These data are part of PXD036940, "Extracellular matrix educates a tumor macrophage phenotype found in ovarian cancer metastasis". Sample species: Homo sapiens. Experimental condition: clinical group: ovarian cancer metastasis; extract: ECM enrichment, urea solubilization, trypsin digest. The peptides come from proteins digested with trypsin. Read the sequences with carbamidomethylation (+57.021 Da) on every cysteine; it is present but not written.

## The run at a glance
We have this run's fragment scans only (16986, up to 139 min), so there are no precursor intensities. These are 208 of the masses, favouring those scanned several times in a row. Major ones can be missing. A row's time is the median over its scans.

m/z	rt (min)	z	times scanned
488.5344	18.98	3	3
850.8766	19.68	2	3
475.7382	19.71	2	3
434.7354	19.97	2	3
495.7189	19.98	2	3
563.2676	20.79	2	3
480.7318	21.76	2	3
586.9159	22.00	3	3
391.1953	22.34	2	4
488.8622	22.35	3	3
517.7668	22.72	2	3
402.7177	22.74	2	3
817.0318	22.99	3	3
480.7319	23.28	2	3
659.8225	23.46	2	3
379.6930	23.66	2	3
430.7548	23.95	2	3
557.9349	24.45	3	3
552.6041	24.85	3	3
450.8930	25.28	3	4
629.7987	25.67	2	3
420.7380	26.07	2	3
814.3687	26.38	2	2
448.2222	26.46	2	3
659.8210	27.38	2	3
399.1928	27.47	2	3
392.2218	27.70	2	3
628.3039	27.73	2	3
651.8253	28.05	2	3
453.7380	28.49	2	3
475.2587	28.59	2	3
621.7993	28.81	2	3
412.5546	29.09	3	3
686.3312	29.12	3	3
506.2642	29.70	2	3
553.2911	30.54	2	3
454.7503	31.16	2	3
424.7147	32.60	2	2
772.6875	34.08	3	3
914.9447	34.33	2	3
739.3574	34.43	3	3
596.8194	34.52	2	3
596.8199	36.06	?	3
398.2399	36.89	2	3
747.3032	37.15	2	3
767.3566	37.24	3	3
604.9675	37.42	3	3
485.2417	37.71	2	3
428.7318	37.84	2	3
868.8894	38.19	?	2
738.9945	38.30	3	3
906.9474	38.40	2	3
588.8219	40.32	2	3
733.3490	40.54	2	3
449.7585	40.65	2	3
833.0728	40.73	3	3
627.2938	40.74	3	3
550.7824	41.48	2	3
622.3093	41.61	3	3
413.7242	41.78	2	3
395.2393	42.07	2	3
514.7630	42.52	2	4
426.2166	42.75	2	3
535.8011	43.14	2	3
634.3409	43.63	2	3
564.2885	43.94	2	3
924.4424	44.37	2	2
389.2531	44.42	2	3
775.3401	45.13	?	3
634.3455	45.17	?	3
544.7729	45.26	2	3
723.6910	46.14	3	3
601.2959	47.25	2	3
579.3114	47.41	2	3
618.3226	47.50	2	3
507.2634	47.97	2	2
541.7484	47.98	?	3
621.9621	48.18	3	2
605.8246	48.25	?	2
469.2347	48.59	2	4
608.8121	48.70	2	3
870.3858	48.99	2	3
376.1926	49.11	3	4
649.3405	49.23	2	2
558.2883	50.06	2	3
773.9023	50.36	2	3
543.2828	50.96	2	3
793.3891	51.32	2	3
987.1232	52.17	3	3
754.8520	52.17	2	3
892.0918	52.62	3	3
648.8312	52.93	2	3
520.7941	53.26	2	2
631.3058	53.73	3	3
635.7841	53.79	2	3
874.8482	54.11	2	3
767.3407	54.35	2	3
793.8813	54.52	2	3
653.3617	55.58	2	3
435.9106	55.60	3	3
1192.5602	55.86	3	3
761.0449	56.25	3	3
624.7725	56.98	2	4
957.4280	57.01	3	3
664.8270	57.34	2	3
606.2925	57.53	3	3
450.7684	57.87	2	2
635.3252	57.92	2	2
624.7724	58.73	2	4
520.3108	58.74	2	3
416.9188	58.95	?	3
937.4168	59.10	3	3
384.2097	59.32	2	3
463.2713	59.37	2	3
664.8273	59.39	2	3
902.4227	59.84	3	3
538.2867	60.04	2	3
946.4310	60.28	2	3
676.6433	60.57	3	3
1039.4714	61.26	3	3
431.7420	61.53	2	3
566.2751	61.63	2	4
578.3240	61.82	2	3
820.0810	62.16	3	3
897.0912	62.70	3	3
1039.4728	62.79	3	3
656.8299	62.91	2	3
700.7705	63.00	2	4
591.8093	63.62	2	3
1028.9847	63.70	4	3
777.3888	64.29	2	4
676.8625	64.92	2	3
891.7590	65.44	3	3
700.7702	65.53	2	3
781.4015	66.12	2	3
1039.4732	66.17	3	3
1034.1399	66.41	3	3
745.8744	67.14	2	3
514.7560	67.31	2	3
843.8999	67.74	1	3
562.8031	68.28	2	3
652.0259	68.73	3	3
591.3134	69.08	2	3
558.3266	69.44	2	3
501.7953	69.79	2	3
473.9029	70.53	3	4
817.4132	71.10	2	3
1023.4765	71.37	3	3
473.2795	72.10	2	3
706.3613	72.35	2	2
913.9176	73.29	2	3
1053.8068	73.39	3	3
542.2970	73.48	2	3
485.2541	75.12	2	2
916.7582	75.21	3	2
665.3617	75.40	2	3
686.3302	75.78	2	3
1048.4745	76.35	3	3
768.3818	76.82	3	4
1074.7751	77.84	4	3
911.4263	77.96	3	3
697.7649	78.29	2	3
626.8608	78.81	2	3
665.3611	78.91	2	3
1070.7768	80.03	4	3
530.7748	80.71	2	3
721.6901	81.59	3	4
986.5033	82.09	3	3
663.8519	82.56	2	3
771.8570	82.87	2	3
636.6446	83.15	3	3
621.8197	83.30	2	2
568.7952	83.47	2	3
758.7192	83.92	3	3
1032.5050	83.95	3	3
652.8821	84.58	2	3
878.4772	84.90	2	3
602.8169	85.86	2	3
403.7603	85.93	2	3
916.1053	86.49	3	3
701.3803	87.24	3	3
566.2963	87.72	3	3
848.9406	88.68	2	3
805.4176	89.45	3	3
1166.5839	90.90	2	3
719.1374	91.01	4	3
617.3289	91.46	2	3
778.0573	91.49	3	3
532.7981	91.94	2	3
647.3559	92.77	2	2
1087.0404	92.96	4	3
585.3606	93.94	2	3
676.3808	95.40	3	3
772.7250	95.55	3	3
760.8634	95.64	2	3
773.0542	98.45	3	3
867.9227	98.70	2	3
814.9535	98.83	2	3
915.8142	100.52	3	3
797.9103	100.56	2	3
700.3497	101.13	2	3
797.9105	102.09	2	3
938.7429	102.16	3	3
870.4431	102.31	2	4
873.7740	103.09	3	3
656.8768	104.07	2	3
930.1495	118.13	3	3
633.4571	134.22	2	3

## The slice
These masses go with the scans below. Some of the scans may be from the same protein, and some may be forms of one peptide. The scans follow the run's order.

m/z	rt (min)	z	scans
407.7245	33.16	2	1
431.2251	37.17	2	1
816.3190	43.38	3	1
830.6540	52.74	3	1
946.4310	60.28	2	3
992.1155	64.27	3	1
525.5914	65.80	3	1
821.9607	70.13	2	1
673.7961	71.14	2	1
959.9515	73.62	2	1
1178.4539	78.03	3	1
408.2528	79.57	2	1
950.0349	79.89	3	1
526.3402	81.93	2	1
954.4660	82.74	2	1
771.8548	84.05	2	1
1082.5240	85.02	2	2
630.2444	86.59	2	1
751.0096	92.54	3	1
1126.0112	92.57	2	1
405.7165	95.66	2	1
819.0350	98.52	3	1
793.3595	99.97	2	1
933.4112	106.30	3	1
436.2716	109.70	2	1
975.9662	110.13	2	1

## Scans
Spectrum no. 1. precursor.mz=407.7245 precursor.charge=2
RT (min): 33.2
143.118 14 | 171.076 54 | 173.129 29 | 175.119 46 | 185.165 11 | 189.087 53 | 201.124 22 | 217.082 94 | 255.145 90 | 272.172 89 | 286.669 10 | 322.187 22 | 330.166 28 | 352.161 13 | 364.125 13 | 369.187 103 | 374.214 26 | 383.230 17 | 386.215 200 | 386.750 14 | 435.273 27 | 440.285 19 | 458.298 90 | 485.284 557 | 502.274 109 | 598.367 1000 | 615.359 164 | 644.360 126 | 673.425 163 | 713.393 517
Fragment assignments: 175.119 (y1); 189.087 (a2); 217.082 (b2); 255.145 (y2-NH3); 272.172 (y2); 330.166 (b3); 369.187 (y3-NH3); 386.215 (y3); 485.284 (y4); 598.367 (y5); 713.393 (y6)
Ranked matches: {"TDLVNPR": "99%"}

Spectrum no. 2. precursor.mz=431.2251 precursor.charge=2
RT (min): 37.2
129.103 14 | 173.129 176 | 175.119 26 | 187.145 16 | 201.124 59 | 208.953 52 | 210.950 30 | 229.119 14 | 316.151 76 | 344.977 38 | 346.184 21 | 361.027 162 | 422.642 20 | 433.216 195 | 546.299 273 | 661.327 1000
Fragment assignments: 173.129 (a2); 175.119 (y1); 201.124 (b2); 229.119 (internal-LD); 316.151 (b3); 346.184 (y3); 433.216 (y4); 546.299 (y5); 661.327 (y6)
Ranked matches: {"SLDLSGNR": "99%"}

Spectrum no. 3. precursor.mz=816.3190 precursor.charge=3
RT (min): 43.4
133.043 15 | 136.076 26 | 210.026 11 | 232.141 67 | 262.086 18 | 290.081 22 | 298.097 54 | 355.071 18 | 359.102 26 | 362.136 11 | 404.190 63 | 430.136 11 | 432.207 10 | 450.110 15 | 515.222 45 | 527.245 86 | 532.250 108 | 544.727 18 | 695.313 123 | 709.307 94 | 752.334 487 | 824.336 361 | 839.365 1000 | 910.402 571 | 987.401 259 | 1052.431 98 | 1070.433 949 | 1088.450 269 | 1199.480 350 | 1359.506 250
Fragment assignments: 133.043 (a1); 136.076 (imm(Y)); 232.141 (y2); 262.086 (internal-TC); 290.081 (internal-CE); 298.097 (b2); 404.190 (y4); 450.110 (internal-CEC); 515.222 (y5-NH3); 527.245 (internal-PGTGVD); 532.250 (y5); 544.727 (b10^2); 695.313 (y6); 709.307 (b7); 752.334 (y7); 824.336 (b8); 839.365 (y8); 910.402 (y9); 987.401 (b9); 1052.431 (y10-H2O); 1070.433 (y10); 1088.450 (b10); 1199.480 (y11); 1359.506 (y12)
Ranked matches: {"CHPGTGVDYTCECASGYQGDGR": "98%"}

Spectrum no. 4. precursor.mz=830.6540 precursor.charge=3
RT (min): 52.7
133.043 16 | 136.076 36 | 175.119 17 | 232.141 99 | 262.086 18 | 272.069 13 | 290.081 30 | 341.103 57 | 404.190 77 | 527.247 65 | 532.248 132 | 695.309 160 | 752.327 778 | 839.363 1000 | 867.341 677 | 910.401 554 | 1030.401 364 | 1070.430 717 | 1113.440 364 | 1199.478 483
Relative to scan 3, the neutral mass is about 43.01 Da heavier. Recurring here: that scan's y2, y4, y5, y6, y8, y9, y10 and y11. Shifted by that mass: scan 3's b2 to 341.103, b8 to 867.341, b9 to 1030.401.
Fragment assignments: 133.043 (imm(C(cam))); 136.076 (imm(Y)); 175.119 (y1); 232.141 (y2); 262.086 (internal-TC); 272.069 (internal-CE-H2O); 290.081 (internal-CE); 341.103 (b2); 404.190 (y4); 527.247 (internal-PGTGVD); 532.248 (y5); 695.309 (y6); 839.363 (y8); 867.341 (b8); 910.401 (y9); 1030.401 (b9); 1070.430 (y10); 1113.440 (b10-H2O); 1199.478 (y11)
Ranked matches: {"[+43.0058]-CHPGTGVDYTCECASGYQGDGR": "80%"}

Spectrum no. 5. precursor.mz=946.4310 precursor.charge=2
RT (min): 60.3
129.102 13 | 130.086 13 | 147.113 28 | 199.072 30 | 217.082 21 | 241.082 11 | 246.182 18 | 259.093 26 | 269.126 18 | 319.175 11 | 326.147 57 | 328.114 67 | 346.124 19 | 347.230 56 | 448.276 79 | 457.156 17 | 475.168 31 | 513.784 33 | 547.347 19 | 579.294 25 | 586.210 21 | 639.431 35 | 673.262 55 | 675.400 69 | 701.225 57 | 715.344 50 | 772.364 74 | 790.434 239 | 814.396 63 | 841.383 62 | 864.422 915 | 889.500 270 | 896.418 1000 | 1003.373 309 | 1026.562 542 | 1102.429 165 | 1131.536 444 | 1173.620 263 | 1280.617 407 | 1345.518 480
Fragment assignments: 129.102 (y1-H2O); 130.086 (y1-NH3); 147.113 (y1); 199.072 (b2-H2O); 217.082 (b2); 241.082 (internal-EE-H2O); 246.182 (y2); 259.093 (internal-EE); 328.114 (b3-H2O); 346.124 (b3); 347.230 (y3); 448.276 (y4); 457.156 (b4-H2O); 475.168 (b4); 513.784 (y9^2); 547.347 (y5); 673.262 (b11^2); 675.400 (y6); 701.225 (b6-H2O); 790.434 (y7); 889.500 (y8); 1003.373 (b8); 1026.562 (y9); 1102.429 (b9); 1173.620 (y10); 1345.518 (b11)
Ranked matches: {"DTEEEDFHVDQVTTVK": "99%"}

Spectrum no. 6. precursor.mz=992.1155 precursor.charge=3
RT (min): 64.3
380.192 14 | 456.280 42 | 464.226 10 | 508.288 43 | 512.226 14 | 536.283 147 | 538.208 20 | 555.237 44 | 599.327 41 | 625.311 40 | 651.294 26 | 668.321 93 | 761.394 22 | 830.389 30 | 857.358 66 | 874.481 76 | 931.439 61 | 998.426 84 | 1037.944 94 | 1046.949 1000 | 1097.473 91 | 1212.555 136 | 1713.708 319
Fragment assignments: 380.192 (internal-PPAN); 555.237 (b4); 599.327 (y6); 668.321 (b5); 830.389 (y8); 857.358 (y16^2); 931.439 (y9); 998.426 (y19^2); 1037.944 (y20-H2O^2); 1046.949 (y20^2); 1097.473 (y21^2); 1212.555 (y12); 1713.708 (y16)
Ranked matches: {"[+43.0058]-HTCILITPPANPCEDGSHTCAPAGQAR": "40%"}

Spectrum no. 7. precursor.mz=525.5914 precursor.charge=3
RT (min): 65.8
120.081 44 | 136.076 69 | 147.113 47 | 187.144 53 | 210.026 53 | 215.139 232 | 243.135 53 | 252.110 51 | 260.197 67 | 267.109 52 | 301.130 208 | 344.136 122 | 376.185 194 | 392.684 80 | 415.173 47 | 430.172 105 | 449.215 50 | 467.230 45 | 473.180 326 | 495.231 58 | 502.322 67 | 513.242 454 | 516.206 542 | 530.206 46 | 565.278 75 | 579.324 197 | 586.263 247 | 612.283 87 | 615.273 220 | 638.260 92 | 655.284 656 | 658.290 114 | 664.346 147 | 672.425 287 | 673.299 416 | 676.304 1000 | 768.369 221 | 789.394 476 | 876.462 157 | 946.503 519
Fragment assignments: 136.076 (imm(Y)); 147.113 (y1); 215.139 (internal-EI-CO); 243.135 (internal-EI); 252.110 (internal-HN); 267.109 (internal-HE); 301.130 (internal-YH); 344.136 (b2); 376.185 (y3); 415.173 (internal-YHN); 473.180 (b3); 495.231 (y4-H2O); 513.242 (y4); 586.263 (b4); 655.284 (b5-H2O); 658.290 (y5-H2O); 673.299 (b5); 676.304 (y5); 768.369 (b6-H2O); 789.394 (y6)
Ranked matches: {"[+43.0058]-YHEISIIYHNDK": "85%"}

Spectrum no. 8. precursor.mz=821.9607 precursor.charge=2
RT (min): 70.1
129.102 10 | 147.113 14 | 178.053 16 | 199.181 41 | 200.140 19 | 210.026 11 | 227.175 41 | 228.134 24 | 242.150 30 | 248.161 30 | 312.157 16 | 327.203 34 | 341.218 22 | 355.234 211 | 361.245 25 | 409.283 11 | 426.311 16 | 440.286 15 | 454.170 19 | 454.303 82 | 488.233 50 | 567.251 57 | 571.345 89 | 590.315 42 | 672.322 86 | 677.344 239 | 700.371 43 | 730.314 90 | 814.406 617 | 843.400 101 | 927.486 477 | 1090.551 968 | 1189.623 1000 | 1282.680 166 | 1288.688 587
Fragment assignments: 129.102 (y1-H2O); 147.113 (y1); 199.181 (a2); 200.140 (internal-QV-CO); 227.175 (b2); 228.134 (internal-QV); 242.150 (internal-LQ); 248.161 (y2); 327.203 (internal-QVV); 341.218 (internal-LQV); 355.234 (b3); 361.245 (y3); 426.311 (a4); 440.286 (internal-LQVV); 454.170 (internal-HSNN[+0.9840]); 454.303 (b4); 590.315 (y5); 677.344 (y6); 700.371 (y12-NH3^2); 814.406 (y7); 927.486 (y8); 1090.551 (y9); 1189.623 (y10); 1282.680 (b11); 1288.688 (y11)
Ranked matches: {"LLQVVYLHSNN[+0.9840]ITK": "85%", "LLQVVYLHSN[+0.9840]NITK": "10%"}

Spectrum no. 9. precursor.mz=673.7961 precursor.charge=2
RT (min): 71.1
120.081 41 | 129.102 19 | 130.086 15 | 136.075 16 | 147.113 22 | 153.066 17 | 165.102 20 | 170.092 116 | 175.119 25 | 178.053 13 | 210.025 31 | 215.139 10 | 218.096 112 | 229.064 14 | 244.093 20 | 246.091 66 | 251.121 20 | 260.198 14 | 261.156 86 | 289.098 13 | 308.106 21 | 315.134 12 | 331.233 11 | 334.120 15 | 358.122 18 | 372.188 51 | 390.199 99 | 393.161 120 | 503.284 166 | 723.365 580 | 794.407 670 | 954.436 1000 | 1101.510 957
Fragment assignments: 120.081 (imm(F)); 129.102 (y1-H2O); 130.086 (y1-NH3); 136.075 (imm(Y)); 147.113 (y1); 218.096 (a2); 229.064 (b2-NH3); 244.093 (internal-EGG); 246.091 (b2); 261.156 (y3); 289.098 (internal-CAG); 308.106 (internal-FC); 372.188 (y4-H2O); 390.199 (y4); 393.161 (b3); 503.284 (y5); 723.365 (y7); 794.407 (y8); 954.436 (y9); 1101.510 (y10)
Ranked matches: {"NMFCAGYLEGGK": "99%"}

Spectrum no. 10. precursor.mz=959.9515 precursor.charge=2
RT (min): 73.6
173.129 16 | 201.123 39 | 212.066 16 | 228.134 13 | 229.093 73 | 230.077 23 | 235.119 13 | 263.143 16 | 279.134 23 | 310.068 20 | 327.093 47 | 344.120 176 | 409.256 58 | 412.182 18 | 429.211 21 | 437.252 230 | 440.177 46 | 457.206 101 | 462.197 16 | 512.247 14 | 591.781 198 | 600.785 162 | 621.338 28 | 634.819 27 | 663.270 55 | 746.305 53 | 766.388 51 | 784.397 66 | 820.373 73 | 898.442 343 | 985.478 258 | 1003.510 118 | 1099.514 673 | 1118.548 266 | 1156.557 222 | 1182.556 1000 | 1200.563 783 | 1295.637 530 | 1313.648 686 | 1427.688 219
Fragment assignments: 173.129 (a2); 201.123 (b2); 228.134 (internal-LN); 229.093 (internal-NN); 230.077 (internal-ND); 235.119 (internal-HP); 263.143 (y2); 344.120 (internal-NND); 409.256 (a4); 437.252 (b4); 457.206 (internal-LNND); 462.197 (internal-PSYN); 591.781 (b11-H2O^2); 600.785 (b11^2); 621.338 (b6); 663.270 (internal-PSYNSN); 766.388 (b7-H2O); 784.397 (b7); 898.442 (b8); 985.478 (b9); 1099.514 (b10); 1182.556 (b11-H2O); 1200.563 (b11); 1295.637 (b12-H2O); 1313.648 (b12); 1427.688 (b13)
Ranked matches: {"SIVHPSYNSNTLNNDIM": "99%"}

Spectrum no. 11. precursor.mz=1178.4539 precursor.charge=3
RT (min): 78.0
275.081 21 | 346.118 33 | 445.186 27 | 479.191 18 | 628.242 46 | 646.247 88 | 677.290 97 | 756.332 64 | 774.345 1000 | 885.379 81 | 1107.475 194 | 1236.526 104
Fragment assignments: 275.081 (b2); 346.118 (b3); 445.186 (b4); 479.191 (y4); 628.242 (internal-PPTGCD); 677.290 (y6); 756.332 (y7-H2O); 774.345 (y7); 885.379 (y8-H2O); 1107.475 (y10); 1236.526 (y11)
Ranked matches: {"NCAVCNCGGGPCDSVTGECLEEGFEPPTGCDK": "90%"}

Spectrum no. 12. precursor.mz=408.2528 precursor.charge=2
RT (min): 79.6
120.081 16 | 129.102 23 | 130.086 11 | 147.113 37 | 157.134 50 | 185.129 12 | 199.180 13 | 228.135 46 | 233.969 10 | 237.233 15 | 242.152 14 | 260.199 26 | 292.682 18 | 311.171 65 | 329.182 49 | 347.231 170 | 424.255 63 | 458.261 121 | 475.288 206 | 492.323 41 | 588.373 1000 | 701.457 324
Fragment assignments: 129.102 (y1-H2O); 130.086 (y1-NH3); 147.113 (y1); 228.135 (b2); 242.152 (internal-IQ); 260.199 (y2); 311.171 (internal-IQS-H2O); 329.182 (internal-IQS); 347.231 (y3); 458.261 (y4-NH3); 475.288 (y4); 588.373 (y5); 701.457 (y6)
Ranked matches: {"NLIQSLK": "50%", "NLIQSIK": "50%"}

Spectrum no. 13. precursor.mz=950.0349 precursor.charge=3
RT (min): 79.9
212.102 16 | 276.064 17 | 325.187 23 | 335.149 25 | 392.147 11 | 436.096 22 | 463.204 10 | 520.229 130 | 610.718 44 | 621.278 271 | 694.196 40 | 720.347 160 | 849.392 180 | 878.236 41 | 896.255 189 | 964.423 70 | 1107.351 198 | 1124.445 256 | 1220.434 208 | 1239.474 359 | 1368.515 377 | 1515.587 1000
Fragment assignments: 212.102 (internal-PN); 276.064 (b2); 325.187 (internal-PNL); 335.149 (y2); 392.147 (internal-FED); 436.096 (b3); 463.204 (y3); 520.229 (y4); 621.278 (y5); 694.196 (b6); 720.347 (y6); 849.392 (y7); 878.236 (b8-H2O); 896.255 (b8); 964.423 (y8); 1107.351 (b10); 1124.445 (y9); 1220.434 (b11); 1239.474 (y10); 1368.515 (y11); 1515.587 (y12)
Ranked matches: {"CDCSGNSDPNLIFEDCDEVTGQCR": "99%"}

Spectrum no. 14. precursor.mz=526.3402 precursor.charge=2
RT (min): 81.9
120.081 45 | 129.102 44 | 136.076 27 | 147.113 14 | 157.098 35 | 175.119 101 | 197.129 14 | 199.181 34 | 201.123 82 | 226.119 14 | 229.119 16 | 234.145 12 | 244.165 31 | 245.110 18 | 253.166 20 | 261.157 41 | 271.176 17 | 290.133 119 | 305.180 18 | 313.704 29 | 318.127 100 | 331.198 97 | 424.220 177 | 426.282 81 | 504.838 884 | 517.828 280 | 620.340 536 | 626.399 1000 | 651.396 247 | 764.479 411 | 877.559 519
Fragment assignments: 129.102 (a1); 157.098 (b1); 175.119 (y1); 226.119 (internal-PQ); 253.166 (b4-H2O^2); 271.176 (y2-NH3); 313.704 (y5^2); 426.282 (b3); 517.828 (precursor-NH3^2); 626.399 (y5); 651.396 (b5); 764.479 (b6); 877.559 (b7)
Ranked matches: {"[+43.0058]-LLRPQILR": "80%"}

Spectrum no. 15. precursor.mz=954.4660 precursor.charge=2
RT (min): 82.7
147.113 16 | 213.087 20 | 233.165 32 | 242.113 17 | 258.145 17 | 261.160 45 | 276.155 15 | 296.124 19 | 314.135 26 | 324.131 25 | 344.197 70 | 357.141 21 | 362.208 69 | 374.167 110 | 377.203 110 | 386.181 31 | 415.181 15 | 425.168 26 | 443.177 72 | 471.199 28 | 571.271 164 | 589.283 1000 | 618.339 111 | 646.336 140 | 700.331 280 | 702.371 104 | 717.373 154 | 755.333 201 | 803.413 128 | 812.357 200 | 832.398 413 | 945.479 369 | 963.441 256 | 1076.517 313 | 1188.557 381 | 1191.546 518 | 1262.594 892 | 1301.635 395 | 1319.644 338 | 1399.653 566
Fragment assignments: 147.113 (y1); 213.087 (internal-PD); 233.165 (a2); 258.145 (y2-H2O); 261.160 (b2); 276.155 (y2); 296.124 (internal-PDT-H2O); 314.135 (internal-PDT); 324.131 (internal-HAD); 344.197 (b3-H2O); 362.208 (b3); 377.203 (y3); 386.181 (internal-TFH); 443.177 (internal-PDTE); 471.199 (internal-FHAD); 571.271 (y5-H2O); 589.283 (y5); 618.339 (a5); 646.336 (b5); 700.331 (y12^2); 702.371 (y6); 717.373 (b6); 803.413 (y7); 832.398 (b7); 945.479 (b8); 963.441 (y8); 1188.557 (b10-H2O); 1191.546 (y10); 1262.594 (y11); 1301.635 (b11-H2O); 1319.644 (b11); 1399.653 (y12)
Ranked matches: {"LFTFHADICTLPDTEK": "99%"}

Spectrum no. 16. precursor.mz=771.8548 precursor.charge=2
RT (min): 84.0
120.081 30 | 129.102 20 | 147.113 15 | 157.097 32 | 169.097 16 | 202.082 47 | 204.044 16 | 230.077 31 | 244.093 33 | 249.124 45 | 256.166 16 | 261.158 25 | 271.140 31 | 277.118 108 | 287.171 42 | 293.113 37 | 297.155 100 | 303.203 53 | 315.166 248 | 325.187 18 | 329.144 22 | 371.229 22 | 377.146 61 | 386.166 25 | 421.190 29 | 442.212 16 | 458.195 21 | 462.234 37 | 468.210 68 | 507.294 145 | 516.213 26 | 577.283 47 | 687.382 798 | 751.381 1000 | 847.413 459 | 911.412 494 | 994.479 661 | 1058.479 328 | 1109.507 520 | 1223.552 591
Fragment assignments: 120.081 (imm(F)); 129.102 (a2); 147.113 (y1); 157.097 (b2); 256.166 (b3); 271.140 (internal-GVN); 303.203 (y3); 329.144 (internal-VND); 377.146 (internal-NDF); 386.166 (internal-GVND); 468.210 (b5-NH3); 507.294 (y5); 687.382 (y7-CH4SO); 751.381 (y7); 847.413 (y8-CH4SO); 911.412 (y8); 994.479 (y9-CH4SO); 1058.479 (y9); 1109.507 (y10-CH4SO); 1223.552 (y11-CH4SO)
Ranked matches: {"VGVNDFCPM[+15.9949]GFGVK": "40%", "VGVNDFCP[+15.9949]MGFGVK": "35%"}

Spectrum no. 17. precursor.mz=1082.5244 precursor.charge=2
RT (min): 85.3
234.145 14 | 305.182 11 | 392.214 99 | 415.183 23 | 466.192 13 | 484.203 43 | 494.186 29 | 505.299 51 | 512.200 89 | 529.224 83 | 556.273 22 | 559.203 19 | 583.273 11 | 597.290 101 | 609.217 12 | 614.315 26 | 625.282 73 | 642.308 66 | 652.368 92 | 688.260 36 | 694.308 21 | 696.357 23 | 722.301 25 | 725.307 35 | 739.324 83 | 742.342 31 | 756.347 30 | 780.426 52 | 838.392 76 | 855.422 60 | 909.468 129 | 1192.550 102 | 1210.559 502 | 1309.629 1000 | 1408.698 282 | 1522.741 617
Fragment assignments: 234.145 (y2); 305.182 (y3); 392.214 (y4); 415.183 (b4); 505.299 (y5); 512.200 (b5-NH3); 529.224 (b5); 614.315 (a6); 625.282 (b6-NH3); 642.308 (b6); 652.368 (y6); 739.324 (b7-NH3); 756.347 (b7); 780.426 (y7); 838.392 (b8-NH3); 855.422 (b8); 909.468 (y8); 1192.550 (y11-H2O); 1210.559 (y11); 1309.629 (y12); 1408.698 (y13); 1522.741 (y14)
Ranked matches: {"LGEDNINVVEGN[+0.9840]EQFISASK": "98%"}

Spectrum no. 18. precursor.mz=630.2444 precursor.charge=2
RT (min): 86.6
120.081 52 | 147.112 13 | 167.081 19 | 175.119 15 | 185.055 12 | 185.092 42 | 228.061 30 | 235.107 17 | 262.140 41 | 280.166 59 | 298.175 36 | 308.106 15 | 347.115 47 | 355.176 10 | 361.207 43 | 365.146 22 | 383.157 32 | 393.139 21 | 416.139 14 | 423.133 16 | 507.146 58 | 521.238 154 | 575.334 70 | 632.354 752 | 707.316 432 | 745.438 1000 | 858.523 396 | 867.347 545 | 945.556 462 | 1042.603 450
Fragment assignments: 120.081 (imm(F)); 147.112 (y1); 228.061 (b2-H2O); 262.140 (y2); 361.207 (y3); 365.146 (a3); 393.139 (b3); 423.133 (internal-DFC); 507.146 (internal-CWC); 521.238 (y4); 707.316 (y5); 867.347 (y6)
Ranked matches: {"[+43.0058]-SDFCWCVDK": "85%"}

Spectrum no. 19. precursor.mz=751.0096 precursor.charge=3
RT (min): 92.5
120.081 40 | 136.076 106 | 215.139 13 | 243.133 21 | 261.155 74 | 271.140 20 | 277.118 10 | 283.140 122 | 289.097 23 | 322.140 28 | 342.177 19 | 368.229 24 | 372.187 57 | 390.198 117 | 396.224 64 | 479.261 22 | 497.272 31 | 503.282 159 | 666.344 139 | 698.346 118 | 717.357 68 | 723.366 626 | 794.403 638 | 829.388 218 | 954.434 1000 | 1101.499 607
Against scan 9, this peptide measures about 904.43 Da heavier. Recurring here: scan 9's y3, y4, y5, y7, y8, y9 and y10.
Fragment assignments: 120.081 (imm(F)); 136.076 (imm(Y)); 215.139 (internal-IT); 243.133 (internal-LE); 261.155 (y3); 283.140 (internal-PGQ); 289.097 (internal-CAG); 322.140 (b3); 372.187 (y4-H2O); 390.198 (y4); 396.224 (internal-PGQI); 497.272 (internal-PGQIT); 503.282 (y5); 666.344 (y6); 717.357 (b7); 723.366 (y7); 794.403 (y8); 954.434 (y9); 1101.499 (y10)
Ranked matches: {"SAYPGQITSNMFCAGYLEGGK": "99%"}

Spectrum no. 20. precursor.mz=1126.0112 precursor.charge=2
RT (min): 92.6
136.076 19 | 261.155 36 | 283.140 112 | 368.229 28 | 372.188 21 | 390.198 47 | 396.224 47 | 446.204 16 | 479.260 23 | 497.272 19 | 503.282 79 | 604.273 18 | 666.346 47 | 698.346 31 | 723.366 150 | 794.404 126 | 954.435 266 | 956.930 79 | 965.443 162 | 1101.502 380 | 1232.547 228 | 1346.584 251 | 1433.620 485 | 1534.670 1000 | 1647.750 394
Same neutral mass as scan 19, in a different charge state and at about the same time. Shared peaks include scan 19's y3, y4, y5, y6, y7, y8, y9 and y10.
Fragment assignments: 136.076 (imm(Y)); 261.155 (y3); 283.140 (internal-PGQ); 372.188 (y4-H2O); 390.198 (y4); 396.224 (internal-PGQI); 446.204 (internal-YPGQ); 497.272 (internal-PGQIT); 503.282 (y5); 604.273 (b6); 666.346 (y6); 723.366 (y7); 794.404 (y8); 954.435 (y9); 956.930 (y18-NH3^2); 965.443 (y18^2); 1101.502 (y10); 1232.547 (y11); 1346.584 (y12); 1433.620 (y13); 1534.670 (y14); 1647.750 (y15)
Ranked matches: {"SAYPGQITSNMFCAGYLEGGK": "99%"}

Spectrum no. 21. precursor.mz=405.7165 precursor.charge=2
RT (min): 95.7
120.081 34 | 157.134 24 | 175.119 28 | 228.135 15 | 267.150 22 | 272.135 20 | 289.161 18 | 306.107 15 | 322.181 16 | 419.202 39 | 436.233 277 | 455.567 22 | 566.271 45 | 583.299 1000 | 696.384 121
Fragment assignments: 120.081 (imm(F)); 175.119 (y1); 228.135 (b2); 419.202 (y4-NH3); 436.233 (y4); 566.271 (y5-NH3); 583.299 (y5); 696.384 (y6)
Ranked matches: {"NIFGGFR": "99%"}

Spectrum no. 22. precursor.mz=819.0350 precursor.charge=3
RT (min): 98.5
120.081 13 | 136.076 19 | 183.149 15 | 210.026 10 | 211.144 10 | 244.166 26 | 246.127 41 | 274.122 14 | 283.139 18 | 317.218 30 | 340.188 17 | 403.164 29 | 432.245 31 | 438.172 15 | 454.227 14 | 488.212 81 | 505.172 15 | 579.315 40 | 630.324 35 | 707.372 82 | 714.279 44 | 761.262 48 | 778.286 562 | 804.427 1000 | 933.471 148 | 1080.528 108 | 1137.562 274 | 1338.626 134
Fragment assignments: 120.081 (imm(F)); 183.149 (internal-PL-CO); 211.144 (internal-PL); 246.127 (a2); 274.122 (b2); 317.218 (y3); 340.188 (internal-PLE); 403.164 (b3); 432.245 (y4); 454.227 (internal-NPLE); 488.212 (internal-PGAFD); 579.315 (y5); 707.372 (y7); 761.262 (b7-NH3); 778.286 (b7); 804.427 (y8); 933.471 (y9); 1080.528 (y10); 1137.562 (y11); 1338.626 (y13)
Ranked matches: {"CIEM[+15.9949]GGNPLENSGFEPGAFDGLK": "98%"}

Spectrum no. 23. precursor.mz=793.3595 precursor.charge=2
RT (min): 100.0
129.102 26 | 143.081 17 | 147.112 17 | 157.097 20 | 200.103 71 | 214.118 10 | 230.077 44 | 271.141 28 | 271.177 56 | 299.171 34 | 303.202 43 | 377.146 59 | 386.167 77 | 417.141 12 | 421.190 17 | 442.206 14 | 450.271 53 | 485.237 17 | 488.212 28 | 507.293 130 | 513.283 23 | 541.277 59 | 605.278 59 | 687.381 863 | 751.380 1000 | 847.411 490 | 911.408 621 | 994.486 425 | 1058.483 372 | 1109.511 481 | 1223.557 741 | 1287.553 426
Fragment assignments: 129.102 (y1-H2O); 143.081 (b1); 147.112 (y1); 157.097 (internal-GV); 200.103 (b2); 214.118 (internal-VN); 230.077 (internal-ND); 271.141 (internal-GVN); 271.177 (a3); 299.171 (b3); 303.202 (y3); 377.146 (internal-NDF); 386.167 (internal-GVND); 450.271 (y4); 507.293 (y5); 605.278 (internal-P[+15.9949]MGFGV); 751.380 (y7); 911.408 (y8); 1058.483 (y9); 1287.553 (y11)
Ranked matches: {"[+43.0058]-VGVNDFCP[+15.9949]MGFGVK": "45%", "[+43.0058]-VGVNDFCPM[+15.9949]GFGVK": "40%"}

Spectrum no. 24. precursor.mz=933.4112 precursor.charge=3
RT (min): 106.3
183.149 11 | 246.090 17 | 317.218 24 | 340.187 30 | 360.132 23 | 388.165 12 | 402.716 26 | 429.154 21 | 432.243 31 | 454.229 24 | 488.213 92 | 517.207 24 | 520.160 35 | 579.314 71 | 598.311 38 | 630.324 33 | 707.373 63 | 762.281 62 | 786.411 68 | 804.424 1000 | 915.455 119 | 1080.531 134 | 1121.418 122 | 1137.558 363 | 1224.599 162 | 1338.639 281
Against scan 22, this peptide measures about 343.13 Da heavier. The peaks in common include that scan's y3, y4, y5, y7, y8, y10, y11 and y13. Moved by the same mass: that scan's b7 to 1121.418 (b10 here).
Fragment assignments: 246.090 (b2); 317.218 (y3); 340.187 (internal-PLE); 360.132 (b3); 388.165 (internal-NCI); 402.716 (y8^2); 432.243 (y4); 454.229 (internal-NPLE); 488.213 (internal-PGAFD); 517.207 (internal-NCIE); 520.160 (b4); 579.314 (y5); 707.373 (y7); 762.281 (b6); 786.411 (y8-H2O); 804.424 (y8); 915.455 (y9-H2O); 1080.531 (y10); 1121.418 (b10); 1137.558 (y11); 1224.599 (y12); 1338.639 (y13)
Ranked matches: {"NMNCIEMGGNPLENSGFEPGAFDGLK": "99%"}

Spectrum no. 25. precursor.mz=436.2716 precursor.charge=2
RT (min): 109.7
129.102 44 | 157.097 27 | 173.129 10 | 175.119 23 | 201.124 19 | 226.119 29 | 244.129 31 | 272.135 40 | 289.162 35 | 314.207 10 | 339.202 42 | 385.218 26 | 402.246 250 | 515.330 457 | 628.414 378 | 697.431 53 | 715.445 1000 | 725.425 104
Fragment assignments: 129.102 (a1); 157.097 (b1); 173.129 (internal-SL-CO); 175.119 (y1); 201.124 (internal-SL); 226.119 (b2-H2O); 244.129 (b2); 272.135 (y2-NH3); 289.162 (y2); 314.207 (internal-SLI); 339.202 (b3-H2O); 385.218 (y3-NH3); 402.246 (y3); 515.330 (y4); 628.414 (y5); 697.431 (b6); 715.445 (y6)
Ranked matches: {"[+43.0058]-LSLILNR": "90%"}

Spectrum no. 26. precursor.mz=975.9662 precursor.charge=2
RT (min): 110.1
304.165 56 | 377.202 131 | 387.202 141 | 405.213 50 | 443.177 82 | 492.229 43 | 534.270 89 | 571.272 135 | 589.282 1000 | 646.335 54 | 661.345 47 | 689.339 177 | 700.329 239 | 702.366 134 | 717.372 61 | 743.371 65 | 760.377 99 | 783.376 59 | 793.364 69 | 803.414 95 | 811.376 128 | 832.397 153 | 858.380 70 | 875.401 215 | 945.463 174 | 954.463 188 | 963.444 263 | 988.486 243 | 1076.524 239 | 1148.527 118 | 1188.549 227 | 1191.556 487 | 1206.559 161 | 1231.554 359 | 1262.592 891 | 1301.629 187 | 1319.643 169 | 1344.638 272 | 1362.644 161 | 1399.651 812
Against scan 15, this peptide measures about 43.00 Da heavier. Shared peaks include scan 15's y5, y6, y7, y8, y10, y11, y12 and y12^2. Moved by the same mass: scan 15's b2 to 304.165, b3 to 405.213, b5 to 689.339, b6 to 760.377, b7 to 875.401.
Fragment assignments: 304.165 (b2); 377.202 (y3); 387.202 (b3-H2O); 405.213 (b3); 443.177 (internal-PDTE); 492.229 (y4); 534.270 (b4-H2O); 571.272 (y5-H2O); 589.282 (y5); 661.345 (a5); 689.339 (b5); 700.329 (y12^2); 702.366 (y6); 760.377 (b6); 803.414 (y7); 875.401 (b7); 963.444 (y8); 988.486 (b8); 1076.524 (y9); 1148.527 (b9); 1191.556 (y10); 1231.554 (b10-H2O); 1262.592 (y11); 1344.638 (b11-H2O); 1362.644 (b11); 1399.651 (y12)
Ranked matches: {"[+43.0058]-LFTFHADICTLPDTEK": "80%"}

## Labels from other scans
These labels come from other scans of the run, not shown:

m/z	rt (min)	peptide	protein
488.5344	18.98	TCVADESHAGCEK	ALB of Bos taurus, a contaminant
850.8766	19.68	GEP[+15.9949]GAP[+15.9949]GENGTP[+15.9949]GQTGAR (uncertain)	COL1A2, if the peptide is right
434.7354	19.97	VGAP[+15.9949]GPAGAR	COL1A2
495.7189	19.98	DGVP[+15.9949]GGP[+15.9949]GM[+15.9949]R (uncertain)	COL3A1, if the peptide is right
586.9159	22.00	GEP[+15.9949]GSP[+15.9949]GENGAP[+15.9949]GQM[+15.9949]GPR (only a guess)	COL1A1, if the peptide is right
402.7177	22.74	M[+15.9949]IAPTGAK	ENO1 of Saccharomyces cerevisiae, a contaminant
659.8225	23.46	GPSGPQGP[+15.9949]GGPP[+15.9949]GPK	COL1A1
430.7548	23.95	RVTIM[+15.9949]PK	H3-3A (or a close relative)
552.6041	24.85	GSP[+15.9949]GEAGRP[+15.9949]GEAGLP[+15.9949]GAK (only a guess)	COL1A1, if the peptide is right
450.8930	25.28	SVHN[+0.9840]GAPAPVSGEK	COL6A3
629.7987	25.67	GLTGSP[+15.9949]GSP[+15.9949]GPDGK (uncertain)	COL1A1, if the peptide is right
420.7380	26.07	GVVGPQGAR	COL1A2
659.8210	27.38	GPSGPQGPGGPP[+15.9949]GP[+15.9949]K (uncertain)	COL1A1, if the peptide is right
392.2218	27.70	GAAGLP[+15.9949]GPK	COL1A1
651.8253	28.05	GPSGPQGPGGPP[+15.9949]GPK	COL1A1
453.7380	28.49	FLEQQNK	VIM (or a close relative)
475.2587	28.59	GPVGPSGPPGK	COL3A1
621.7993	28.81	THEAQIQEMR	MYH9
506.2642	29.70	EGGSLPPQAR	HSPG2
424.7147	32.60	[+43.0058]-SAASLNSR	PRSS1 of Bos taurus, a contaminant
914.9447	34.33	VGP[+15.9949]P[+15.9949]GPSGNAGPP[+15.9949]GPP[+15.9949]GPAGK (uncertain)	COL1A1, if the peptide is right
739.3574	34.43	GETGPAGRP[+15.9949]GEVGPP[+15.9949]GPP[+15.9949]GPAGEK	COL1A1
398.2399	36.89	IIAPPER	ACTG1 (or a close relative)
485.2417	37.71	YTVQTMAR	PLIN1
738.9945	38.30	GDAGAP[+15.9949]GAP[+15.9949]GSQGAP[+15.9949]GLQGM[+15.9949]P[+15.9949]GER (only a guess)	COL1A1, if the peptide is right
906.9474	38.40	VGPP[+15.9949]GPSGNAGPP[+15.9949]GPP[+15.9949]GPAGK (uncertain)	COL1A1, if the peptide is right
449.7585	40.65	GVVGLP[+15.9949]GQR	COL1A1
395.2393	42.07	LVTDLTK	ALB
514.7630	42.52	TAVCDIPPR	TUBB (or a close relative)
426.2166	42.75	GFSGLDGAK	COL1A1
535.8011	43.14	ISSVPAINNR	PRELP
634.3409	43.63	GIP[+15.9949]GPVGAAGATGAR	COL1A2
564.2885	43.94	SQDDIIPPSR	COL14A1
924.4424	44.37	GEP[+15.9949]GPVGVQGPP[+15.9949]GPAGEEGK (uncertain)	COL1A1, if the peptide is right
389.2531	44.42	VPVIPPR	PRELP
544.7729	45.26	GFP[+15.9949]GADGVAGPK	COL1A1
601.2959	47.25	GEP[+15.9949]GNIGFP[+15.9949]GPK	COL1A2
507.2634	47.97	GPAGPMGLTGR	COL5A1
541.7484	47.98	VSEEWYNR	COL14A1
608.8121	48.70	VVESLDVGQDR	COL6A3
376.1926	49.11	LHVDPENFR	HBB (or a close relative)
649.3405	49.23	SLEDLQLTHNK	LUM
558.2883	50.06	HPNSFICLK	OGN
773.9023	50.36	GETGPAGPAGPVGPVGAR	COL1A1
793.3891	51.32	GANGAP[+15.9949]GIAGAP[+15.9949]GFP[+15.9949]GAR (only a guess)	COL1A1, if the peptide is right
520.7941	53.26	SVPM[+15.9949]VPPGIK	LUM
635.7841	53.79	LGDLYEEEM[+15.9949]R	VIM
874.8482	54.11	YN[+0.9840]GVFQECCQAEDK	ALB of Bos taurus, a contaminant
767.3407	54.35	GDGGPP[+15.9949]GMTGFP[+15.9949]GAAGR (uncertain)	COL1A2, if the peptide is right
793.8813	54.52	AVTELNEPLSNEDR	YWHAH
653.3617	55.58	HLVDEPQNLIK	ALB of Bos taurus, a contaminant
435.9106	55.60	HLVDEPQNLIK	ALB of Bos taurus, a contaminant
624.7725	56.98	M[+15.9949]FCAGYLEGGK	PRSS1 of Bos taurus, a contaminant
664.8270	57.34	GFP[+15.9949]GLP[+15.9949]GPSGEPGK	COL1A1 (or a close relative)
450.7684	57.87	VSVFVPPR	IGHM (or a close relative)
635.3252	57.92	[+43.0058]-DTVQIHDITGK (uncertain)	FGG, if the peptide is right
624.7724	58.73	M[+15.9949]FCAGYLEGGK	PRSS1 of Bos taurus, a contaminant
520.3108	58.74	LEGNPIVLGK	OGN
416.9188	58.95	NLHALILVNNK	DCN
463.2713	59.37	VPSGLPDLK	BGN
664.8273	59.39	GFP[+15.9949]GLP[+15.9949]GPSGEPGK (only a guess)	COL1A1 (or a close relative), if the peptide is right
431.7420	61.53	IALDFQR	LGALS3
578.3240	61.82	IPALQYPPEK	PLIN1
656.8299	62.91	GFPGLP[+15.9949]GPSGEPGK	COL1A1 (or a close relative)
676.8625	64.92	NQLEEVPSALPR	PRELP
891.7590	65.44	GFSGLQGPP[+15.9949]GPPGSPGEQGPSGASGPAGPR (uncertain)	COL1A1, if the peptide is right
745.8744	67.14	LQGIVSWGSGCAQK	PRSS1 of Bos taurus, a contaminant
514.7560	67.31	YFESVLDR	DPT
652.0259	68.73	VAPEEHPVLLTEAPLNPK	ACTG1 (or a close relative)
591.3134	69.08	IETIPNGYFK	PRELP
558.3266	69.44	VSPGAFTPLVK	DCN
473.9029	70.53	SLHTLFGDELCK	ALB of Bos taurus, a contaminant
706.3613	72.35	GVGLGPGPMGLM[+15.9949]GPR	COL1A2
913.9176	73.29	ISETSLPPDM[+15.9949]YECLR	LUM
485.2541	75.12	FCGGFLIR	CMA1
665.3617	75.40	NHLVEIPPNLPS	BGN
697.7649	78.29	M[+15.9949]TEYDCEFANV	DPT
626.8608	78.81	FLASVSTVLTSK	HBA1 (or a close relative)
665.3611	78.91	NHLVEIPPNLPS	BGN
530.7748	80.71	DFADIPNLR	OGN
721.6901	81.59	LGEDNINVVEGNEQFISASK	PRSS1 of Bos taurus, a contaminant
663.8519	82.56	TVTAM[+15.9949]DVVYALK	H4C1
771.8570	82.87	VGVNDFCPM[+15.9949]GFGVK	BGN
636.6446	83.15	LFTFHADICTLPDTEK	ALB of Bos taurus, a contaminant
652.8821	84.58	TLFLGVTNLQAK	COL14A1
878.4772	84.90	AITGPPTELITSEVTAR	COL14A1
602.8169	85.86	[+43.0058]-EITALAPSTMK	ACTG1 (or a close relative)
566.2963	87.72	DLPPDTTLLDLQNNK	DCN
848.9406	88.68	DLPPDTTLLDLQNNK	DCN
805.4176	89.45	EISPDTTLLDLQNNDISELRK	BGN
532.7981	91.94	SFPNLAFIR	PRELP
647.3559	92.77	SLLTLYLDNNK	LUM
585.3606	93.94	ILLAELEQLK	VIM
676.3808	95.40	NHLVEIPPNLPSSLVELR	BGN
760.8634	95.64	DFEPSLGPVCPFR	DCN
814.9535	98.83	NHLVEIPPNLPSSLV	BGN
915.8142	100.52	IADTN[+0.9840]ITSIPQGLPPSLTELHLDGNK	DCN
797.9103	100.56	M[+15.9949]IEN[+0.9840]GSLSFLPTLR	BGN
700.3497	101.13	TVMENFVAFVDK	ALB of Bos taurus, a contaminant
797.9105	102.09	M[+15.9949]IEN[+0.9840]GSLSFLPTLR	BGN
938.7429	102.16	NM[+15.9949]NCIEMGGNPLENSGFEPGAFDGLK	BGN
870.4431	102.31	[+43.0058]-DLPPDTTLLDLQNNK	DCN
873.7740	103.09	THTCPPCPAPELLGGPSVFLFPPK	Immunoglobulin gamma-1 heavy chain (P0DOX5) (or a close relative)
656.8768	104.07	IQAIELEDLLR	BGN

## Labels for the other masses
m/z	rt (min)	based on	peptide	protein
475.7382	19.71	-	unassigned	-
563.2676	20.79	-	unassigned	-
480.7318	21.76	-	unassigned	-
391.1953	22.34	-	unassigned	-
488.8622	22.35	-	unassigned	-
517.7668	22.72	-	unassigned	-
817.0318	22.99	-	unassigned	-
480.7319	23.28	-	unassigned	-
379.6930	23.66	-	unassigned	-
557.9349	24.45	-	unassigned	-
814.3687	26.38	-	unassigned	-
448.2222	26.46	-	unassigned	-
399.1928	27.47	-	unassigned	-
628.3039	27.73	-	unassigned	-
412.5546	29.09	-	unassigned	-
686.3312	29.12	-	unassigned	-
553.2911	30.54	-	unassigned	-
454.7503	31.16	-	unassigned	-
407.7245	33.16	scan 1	TDLVNPR	NID2 (or a close relative)
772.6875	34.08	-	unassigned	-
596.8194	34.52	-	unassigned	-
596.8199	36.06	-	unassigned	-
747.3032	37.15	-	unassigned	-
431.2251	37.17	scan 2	SLDLSGNR	PODN
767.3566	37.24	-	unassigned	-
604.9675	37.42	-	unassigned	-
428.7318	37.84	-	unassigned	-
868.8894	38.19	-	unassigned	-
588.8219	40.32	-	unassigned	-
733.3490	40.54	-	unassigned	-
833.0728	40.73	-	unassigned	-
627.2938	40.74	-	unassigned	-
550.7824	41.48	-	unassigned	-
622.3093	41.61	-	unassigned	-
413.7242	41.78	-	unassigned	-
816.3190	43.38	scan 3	CHPGTGVDYTCECASGYQGDGR	NID2
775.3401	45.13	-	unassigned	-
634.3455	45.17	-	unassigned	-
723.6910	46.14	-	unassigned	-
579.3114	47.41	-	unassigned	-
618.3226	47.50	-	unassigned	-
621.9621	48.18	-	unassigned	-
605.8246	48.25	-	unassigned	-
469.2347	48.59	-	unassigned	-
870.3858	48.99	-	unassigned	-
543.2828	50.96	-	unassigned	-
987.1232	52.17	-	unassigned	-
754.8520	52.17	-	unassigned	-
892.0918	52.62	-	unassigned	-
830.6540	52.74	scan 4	[+43.0058]-CHPGTGVDYTCECASGYQGDGR (uncertain)	NID2, if the peptide is right
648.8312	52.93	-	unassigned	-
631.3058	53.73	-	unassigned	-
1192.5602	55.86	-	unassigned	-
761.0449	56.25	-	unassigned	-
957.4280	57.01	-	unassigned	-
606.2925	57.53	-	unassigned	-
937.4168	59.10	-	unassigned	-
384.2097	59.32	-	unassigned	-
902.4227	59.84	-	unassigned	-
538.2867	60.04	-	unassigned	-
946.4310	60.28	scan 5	DTEEEDFHVDQVTTVK	SERPINA1
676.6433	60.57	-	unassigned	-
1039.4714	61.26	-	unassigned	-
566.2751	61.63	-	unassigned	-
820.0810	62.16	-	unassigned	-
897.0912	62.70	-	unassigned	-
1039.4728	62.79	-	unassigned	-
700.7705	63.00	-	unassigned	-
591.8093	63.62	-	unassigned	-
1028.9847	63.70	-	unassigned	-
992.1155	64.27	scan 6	[+43.0058]-HTCILITPPANPCEDGSHTCAPAGQAR (only a guess)	NID2, if the peptide is right
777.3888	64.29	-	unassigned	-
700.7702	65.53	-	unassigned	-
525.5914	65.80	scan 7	[+43.0058]-YHEISIIYHNDK	LAMA4
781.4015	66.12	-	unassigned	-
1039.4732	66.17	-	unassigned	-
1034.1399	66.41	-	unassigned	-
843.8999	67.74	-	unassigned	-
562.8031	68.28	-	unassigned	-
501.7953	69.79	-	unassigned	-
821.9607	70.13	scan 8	LLQVVYLHSNN[+0.9840]ITK (site uncertain)	BGN
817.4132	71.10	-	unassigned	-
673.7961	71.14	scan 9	NMFCAGYLEGGK	PRSS1 of Bos taurus, a contaminant
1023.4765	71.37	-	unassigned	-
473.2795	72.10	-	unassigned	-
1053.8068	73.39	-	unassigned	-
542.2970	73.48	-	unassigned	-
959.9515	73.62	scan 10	SIVHPSYNSNTLNNDIM	PRSS1 of Bos taurus, a contaminant
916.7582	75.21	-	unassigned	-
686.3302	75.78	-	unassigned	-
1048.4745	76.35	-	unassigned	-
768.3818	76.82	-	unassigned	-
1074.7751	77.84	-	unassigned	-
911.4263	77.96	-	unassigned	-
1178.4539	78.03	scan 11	NCAVCNCGGGPCDSVTGECLEEGFEPPTGCDK	a variant or close relative of LAMA4
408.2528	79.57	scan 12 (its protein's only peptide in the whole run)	NLIQSLK (I or L uncertain)	TPR (or a close relative) (rests on one peptide)
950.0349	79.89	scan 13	CDCSGNSDPNLIFEDCDEVTGQCR	LAMA4
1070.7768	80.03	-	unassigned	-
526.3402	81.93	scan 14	[+43.0058]-LLRPQILR (uncertain)	VWA1, if the peptide is right
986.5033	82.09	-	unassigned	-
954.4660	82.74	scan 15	LFTFHADICTLPDTEK	ALB of Bos taurus, a contaminant
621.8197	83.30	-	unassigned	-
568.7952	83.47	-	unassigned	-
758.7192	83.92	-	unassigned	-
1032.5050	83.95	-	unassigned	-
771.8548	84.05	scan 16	VGVNDFCPM[+15.9949]GFGVK (only a guess)	BGN, if the peptide is right
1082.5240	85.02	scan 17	LGEDNINVVEGN[+0.9840]EQFISASK	PRSS1 of Bos taurus, a contaminant
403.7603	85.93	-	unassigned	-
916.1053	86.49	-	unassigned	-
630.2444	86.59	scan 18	[+43.0058]-SDFCWCVDK	NID2
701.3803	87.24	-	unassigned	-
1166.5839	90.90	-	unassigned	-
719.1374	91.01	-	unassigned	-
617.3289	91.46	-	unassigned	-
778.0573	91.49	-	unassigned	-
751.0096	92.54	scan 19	SAYPGQITSNMFCAGYLEGGK	PRSS1 of Bos taurus, a contaminant
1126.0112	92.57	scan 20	SAYPGQITSNMFCAGYLEGGK	PRSS1 of Bos taurus, a contaminant
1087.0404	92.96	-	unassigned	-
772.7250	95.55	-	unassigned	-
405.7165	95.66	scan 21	NIFGGFR	SLC25A24
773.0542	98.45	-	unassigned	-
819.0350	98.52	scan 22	CIEM[+15.9949]GGNPLENSGFEPGAFDGLK	BGN
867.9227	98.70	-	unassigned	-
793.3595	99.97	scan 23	[+43.0058]-VGVNDFCP[+15.9949]MGFGVK (site uncertain)	BGN
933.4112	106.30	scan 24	NMNCIEMGGNPLENSGFEPGAFDGLK	BGN
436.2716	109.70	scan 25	[+43.0058]-LSLILNR	ALB of Bos taurus (or a close relative), a contaminant
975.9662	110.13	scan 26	[+43.0058]-LFTFHADICTLPDTEK (uncertain)	ALB of Bos taurus, a contaminant, if the peptide is right
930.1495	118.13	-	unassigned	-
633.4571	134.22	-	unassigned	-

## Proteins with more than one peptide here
- Scans 1, 3 and 18: 3 peptides of Nidogen-2 (NID2, Q14112). These scans cover residues 776-797, 1058-1066 and 1226-1232 of its 1375 residues. 1 of the peptides could also come from a close relative. Scans 4 and 6 may belong here too.
- Scans 7, 11 and 13: 3 peptides of Laminin subunit alpha-4 (LAMA4, Q16363) or of its close relatives.
- Scans 8, 22, 23 and 24: 4 peptides of Biglycan (BGN, P21810). These scans cover residues 184-209 and 301-328 of its 368 residues. Scan 16 may belong here too.
- Scans 9, 10, 17, 19 and 20: 4 peptides of Serine protease 1 (PRSS1, P00760, Bos taurus), a common contaminant. These scans cover residues 73-109 and 173-193 of its 246 residues.
- Scans 15 and 25: 2 peptides of Albumin (ALB, P02769, Bos taurus), a common contaminant. These scans cover residues 476-482 and 529-544 of its 607 residues. 1 of the peptides could also come from a close relative. Scan 26 may belong here too.